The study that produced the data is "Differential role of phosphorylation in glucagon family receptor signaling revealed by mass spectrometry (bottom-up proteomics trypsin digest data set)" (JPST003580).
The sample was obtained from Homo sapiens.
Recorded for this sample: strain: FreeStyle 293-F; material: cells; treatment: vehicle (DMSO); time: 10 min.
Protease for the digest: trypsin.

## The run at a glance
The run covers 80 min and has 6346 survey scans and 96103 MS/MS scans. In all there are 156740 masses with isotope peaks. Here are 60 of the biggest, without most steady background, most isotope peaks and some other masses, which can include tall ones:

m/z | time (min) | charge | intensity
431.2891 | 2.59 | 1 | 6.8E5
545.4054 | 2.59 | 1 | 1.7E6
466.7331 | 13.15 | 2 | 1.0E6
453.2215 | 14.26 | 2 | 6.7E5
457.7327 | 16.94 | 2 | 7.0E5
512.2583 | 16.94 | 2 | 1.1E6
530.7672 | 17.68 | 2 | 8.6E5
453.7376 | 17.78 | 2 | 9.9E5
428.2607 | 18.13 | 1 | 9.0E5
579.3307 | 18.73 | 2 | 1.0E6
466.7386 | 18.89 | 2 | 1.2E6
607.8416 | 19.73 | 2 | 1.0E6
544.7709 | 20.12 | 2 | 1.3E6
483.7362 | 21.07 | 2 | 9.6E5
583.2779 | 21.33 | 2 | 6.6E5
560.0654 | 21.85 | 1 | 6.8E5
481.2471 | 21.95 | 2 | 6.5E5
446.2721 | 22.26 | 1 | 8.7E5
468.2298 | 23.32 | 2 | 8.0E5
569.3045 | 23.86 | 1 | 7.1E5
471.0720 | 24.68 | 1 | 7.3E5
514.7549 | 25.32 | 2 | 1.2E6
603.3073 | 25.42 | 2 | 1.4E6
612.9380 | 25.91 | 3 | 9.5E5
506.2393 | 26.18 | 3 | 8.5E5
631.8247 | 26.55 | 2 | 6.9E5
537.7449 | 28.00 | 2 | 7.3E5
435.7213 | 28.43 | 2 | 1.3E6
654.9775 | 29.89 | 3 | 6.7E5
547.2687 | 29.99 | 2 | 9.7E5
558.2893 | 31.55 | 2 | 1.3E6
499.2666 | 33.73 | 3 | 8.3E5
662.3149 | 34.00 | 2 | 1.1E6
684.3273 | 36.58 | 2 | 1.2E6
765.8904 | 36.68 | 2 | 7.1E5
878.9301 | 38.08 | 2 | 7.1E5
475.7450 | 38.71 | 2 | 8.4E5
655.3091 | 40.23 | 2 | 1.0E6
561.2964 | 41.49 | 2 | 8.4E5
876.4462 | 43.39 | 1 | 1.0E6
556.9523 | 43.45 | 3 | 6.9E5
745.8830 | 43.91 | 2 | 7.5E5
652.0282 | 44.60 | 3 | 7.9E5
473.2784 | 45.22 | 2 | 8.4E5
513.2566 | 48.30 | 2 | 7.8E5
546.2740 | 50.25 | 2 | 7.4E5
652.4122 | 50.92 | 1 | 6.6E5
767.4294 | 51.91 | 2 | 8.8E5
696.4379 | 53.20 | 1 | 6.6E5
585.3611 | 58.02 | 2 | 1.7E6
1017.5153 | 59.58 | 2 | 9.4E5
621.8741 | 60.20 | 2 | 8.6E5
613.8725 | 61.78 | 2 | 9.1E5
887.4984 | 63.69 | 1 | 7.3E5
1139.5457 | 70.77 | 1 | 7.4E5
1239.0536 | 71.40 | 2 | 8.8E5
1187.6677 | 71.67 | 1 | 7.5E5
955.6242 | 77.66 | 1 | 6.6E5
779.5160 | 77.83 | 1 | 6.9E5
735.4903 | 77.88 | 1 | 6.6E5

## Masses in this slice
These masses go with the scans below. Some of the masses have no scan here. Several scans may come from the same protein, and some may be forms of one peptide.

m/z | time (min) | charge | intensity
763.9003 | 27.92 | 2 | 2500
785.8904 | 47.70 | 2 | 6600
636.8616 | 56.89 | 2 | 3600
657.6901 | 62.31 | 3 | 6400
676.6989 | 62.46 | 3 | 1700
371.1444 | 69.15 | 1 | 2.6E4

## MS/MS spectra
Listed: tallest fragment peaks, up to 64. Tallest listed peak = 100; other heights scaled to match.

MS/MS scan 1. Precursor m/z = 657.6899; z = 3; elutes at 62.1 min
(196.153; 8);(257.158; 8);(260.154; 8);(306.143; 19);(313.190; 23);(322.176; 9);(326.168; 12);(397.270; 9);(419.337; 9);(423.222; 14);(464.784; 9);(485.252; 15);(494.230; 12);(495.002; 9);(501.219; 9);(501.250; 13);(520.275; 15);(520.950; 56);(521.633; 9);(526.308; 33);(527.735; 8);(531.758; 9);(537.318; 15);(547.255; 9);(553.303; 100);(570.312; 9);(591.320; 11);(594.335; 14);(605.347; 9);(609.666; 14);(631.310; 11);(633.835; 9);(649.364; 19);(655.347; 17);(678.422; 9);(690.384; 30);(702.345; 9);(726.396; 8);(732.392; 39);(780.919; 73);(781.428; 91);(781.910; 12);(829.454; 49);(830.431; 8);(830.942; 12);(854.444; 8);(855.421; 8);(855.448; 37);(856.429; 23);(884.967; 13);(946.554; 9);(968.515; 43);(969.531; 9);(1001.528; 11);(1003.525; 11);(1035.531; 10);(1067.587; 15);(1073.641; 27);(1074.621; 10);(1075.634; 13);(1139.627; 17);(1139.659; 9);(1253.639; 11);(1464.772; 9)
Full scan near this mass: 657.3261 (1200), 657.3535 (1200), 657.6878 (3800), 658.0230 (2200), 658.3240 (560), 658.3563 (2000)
Candidates, best first:
  AIEPPPLDAVIEAEHTLR: 99%
From: ATP-dependent RNA helicase A (DHX9, Q08211)
Peaks accounted for: [(553.303, "y15^3"), (780.919, "y14^2"), (829.454, "y15^2"), (968.515, "y8"), (732.392, "y13^2"), (526.308, "y4"), (655.347, "y5"), (520.275, "int PPPLD"), (1067.587, "y9"), (423.222, "int PPLD"), (884.967, "y16-H2O^2"), (326.168, "int PLD"), (1253.639, "y11"), (855.421, "y7"), (726.396, "y6")]

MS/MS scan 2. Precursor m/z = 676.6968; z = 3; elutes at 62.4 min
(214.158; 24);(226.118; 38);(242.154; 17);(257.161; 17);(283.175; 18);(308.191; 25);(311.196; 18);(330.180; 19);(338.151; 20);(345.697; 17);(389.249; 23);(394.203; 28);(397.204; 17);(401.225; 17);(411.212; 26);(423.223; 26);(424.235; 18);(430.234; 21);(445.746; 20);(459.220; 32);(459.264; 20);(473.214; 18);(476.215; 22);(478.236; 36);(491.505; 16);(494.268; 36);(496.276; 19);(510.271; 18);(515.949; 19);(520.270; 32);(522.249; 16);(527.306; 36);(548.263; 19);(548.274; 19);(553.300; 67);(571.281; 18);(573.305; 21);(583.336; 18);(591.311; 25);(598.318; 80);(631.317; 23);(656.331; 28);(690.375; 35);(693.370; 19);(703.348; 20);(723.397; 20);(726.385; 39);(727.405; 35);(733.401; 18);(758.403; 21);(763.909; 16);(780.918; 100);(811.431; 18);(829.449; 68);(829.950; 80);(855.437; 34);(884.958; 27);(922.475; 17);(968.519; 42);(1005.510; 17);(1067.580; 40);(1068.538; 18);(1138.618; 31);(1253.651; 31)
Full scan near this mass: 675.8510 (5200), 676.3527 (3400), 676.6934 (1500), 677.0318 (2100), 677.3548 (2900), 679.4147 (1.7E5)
Compared with scan 1, this peptide measures about 57.02 Da heavier. Recurring here: scan 1's y6, y7, y8, y9, y11, y14^2, y15^2 and y15^3.
Candidates, best first:
  [+57.0215]-AIEPPPLDAVIEAEHTLR: 50%
  AIE[+57.0215]PPPLDAVIEAEHTLR: 25%
From: ATP-dependent RNA helicase A (DHX9, Q08211), if the peptide is right
Peaks accounted for, assuming the first: [(780.918, "y14^2"), (829.950, "y15^2 isotope"), (829.449, "y15^2"), (553.300, "y15^3"), (968.519, "y8"), (1067.580, "y9"), (726.385, "y6"), (855.437, "y7"), (1138.618, "y10"), (1253.651, "y11"), (884.958, "y16-H2O^2"), (423.223, "int PPLD"), (591.311, "int PPPLDA"), (214.158, "a2"), (389.249, "y3"), (723.397, "y13-H2O^2"), (496.276, "int PLDAV"), (242.154, "b2")]

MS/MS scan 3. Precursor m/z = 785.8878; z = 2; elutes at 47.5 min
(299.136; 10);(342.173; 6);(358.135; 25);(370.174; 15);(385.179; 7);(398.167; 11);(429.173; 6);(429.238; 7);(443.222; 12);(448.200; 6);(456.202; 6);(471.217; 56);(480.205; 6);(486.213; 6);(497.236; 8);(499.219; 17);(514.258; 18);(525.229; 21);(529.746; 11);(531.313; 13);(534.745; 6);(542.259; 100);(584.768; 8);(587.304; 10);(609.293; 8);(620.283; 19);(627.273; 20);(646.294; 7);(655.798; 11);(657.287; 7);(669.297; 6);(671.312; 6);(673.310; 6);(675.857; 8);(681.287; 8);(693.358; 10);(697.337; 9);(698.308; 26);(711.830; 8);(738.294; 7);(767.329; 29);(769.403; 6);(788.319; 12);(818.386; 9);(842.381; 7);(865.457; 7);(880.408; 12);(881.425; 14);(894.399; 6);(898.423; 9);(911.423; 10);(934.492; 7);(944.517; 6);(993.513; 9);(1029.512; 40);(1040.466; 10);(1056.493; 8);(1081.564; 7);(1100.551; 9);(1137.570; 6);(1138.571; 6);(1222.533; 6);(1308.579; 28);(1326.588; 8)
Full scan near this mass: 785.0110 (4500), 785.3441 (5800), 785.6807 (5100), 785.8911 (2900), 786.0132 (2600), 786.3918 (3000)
Candidates, best first:
  NQDLAPNSAEQASIL: 90%
From: Interleukin enhancer-binding factor 2 (ILF2, Q12905)
Peaks accounted for: [(542.259, "b5"), (471.217, "b4"), (1029.512, "y10"), (1308.579, "b13-H2O"), (358.135, "b3"), (525.229, "b5-NH3"), (627.273, "int PNSAEQ"), (514.258, "a5"), (370.174, "int APNS"), (531.313, "y5"), (443.222, "a4"), (911.423, "b9"), (299.136, "int PNS"), (1040.466, "b10"), (1100.551, "y11"), (1326.588, "b13"), (894.399, "b9-NH3"), (1222.533, "b12-NH3")]

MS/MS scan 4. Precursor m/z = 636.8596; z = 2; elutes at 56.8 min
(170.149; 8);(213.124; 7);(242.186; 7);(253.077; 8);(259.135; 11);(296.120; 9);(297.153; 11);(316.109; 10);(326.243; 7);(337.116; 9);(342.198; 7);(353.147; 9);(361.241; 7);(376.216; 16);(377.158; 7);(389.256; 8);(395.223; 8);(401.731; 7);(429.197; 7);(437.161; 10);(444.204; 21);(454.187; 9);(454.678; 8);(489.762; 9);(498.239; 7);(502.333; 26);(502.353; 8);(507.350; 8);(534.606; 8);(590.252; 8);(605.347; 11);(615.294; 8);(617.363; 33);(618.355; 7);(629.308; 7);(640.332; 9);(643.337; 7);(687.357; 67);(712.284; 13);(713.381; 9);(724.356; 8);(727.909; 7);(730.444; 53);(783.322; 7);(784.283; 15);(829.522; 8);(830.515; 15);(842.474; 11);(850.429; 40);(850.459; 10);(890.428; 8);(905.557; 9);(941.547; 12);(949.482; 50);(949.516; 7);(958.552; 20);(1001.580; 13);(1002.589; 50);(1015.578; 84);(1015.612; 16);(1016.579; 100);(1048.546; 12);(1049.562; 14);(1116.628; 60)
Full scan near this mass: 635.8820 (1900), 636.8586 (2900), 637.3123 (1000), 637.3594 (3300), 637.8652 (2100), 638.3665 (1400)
Candidates, best first: none found

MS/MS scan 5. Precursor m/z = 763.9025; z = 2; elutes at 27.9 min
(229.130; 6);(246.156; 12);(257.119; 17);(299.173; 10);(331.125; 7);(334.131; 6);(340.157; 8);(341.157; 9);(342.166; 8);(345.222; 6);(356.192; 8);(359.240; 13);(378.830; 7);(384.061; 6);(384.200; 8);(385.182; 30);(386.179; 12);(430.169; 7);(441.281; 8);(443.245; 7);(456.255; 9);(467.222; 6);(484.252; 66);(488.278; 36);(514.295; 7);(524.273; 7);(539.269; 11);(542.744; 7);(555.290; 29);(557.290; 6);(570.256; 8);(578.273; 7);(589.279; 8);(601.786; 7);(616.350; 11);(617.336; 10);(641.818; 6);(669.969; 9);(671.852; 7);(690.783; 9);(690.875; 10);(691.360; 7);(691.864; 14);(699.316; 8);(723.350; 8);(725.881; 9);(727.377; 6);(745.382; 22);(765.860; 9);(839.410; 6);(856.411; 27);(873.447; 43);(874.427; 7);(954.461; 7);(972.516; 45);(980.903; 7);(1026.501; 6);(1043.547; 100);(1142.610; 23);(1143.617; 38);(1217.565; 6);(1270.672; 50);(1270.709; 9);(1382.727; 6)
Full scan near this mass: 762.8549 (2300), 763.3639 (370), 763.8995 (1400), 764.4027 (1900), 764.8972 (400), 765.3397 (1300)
Candidates, best first:
  [+57.0215]-AQQVAVQEQEIAR: 70%
From: Flotillin-1 (FLOT1, O75955), if the peptide is right
Peaks accounted for: [(1043.547, "y9"), (484.252, "b4"), (1270.672, "y11"), (972.516, "y8"), (873.447, "y7"), (488.278, "y4"), (385.182, "b3"), (555.290, "b5"), (856.411, "y7-NH3"), (1142.610, "y10"), (745.382, "y6"), (359.240, "y3"), (246.156, "y2"), (299.173, "int QVA"), (456.255, "a4"), (356.192, "int QQV"), (691.360, "y12-NH3^2"), (229.130, "a2"), (467.222, "b4-NH3"), (727.377, "y6-H2O")]

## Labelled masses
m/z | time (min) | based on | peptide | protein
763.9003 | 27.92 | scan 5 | [+57.0215]-AQQVAVQEQEIAR (uncertain) | FLOT1, if the peptide is right
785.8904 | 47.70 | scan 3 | NQDLAPNSAEQASIL | ILF2
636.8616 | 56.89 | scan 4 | unknown | -
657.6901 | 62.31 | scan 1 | AIEPPPLDAVIEAEHTLR | DHX9
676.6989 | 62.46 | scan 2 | [+57.0215]-AIEPPPLDAVIEAEHTLR (uncertain) | DHX9, if the peptide is right
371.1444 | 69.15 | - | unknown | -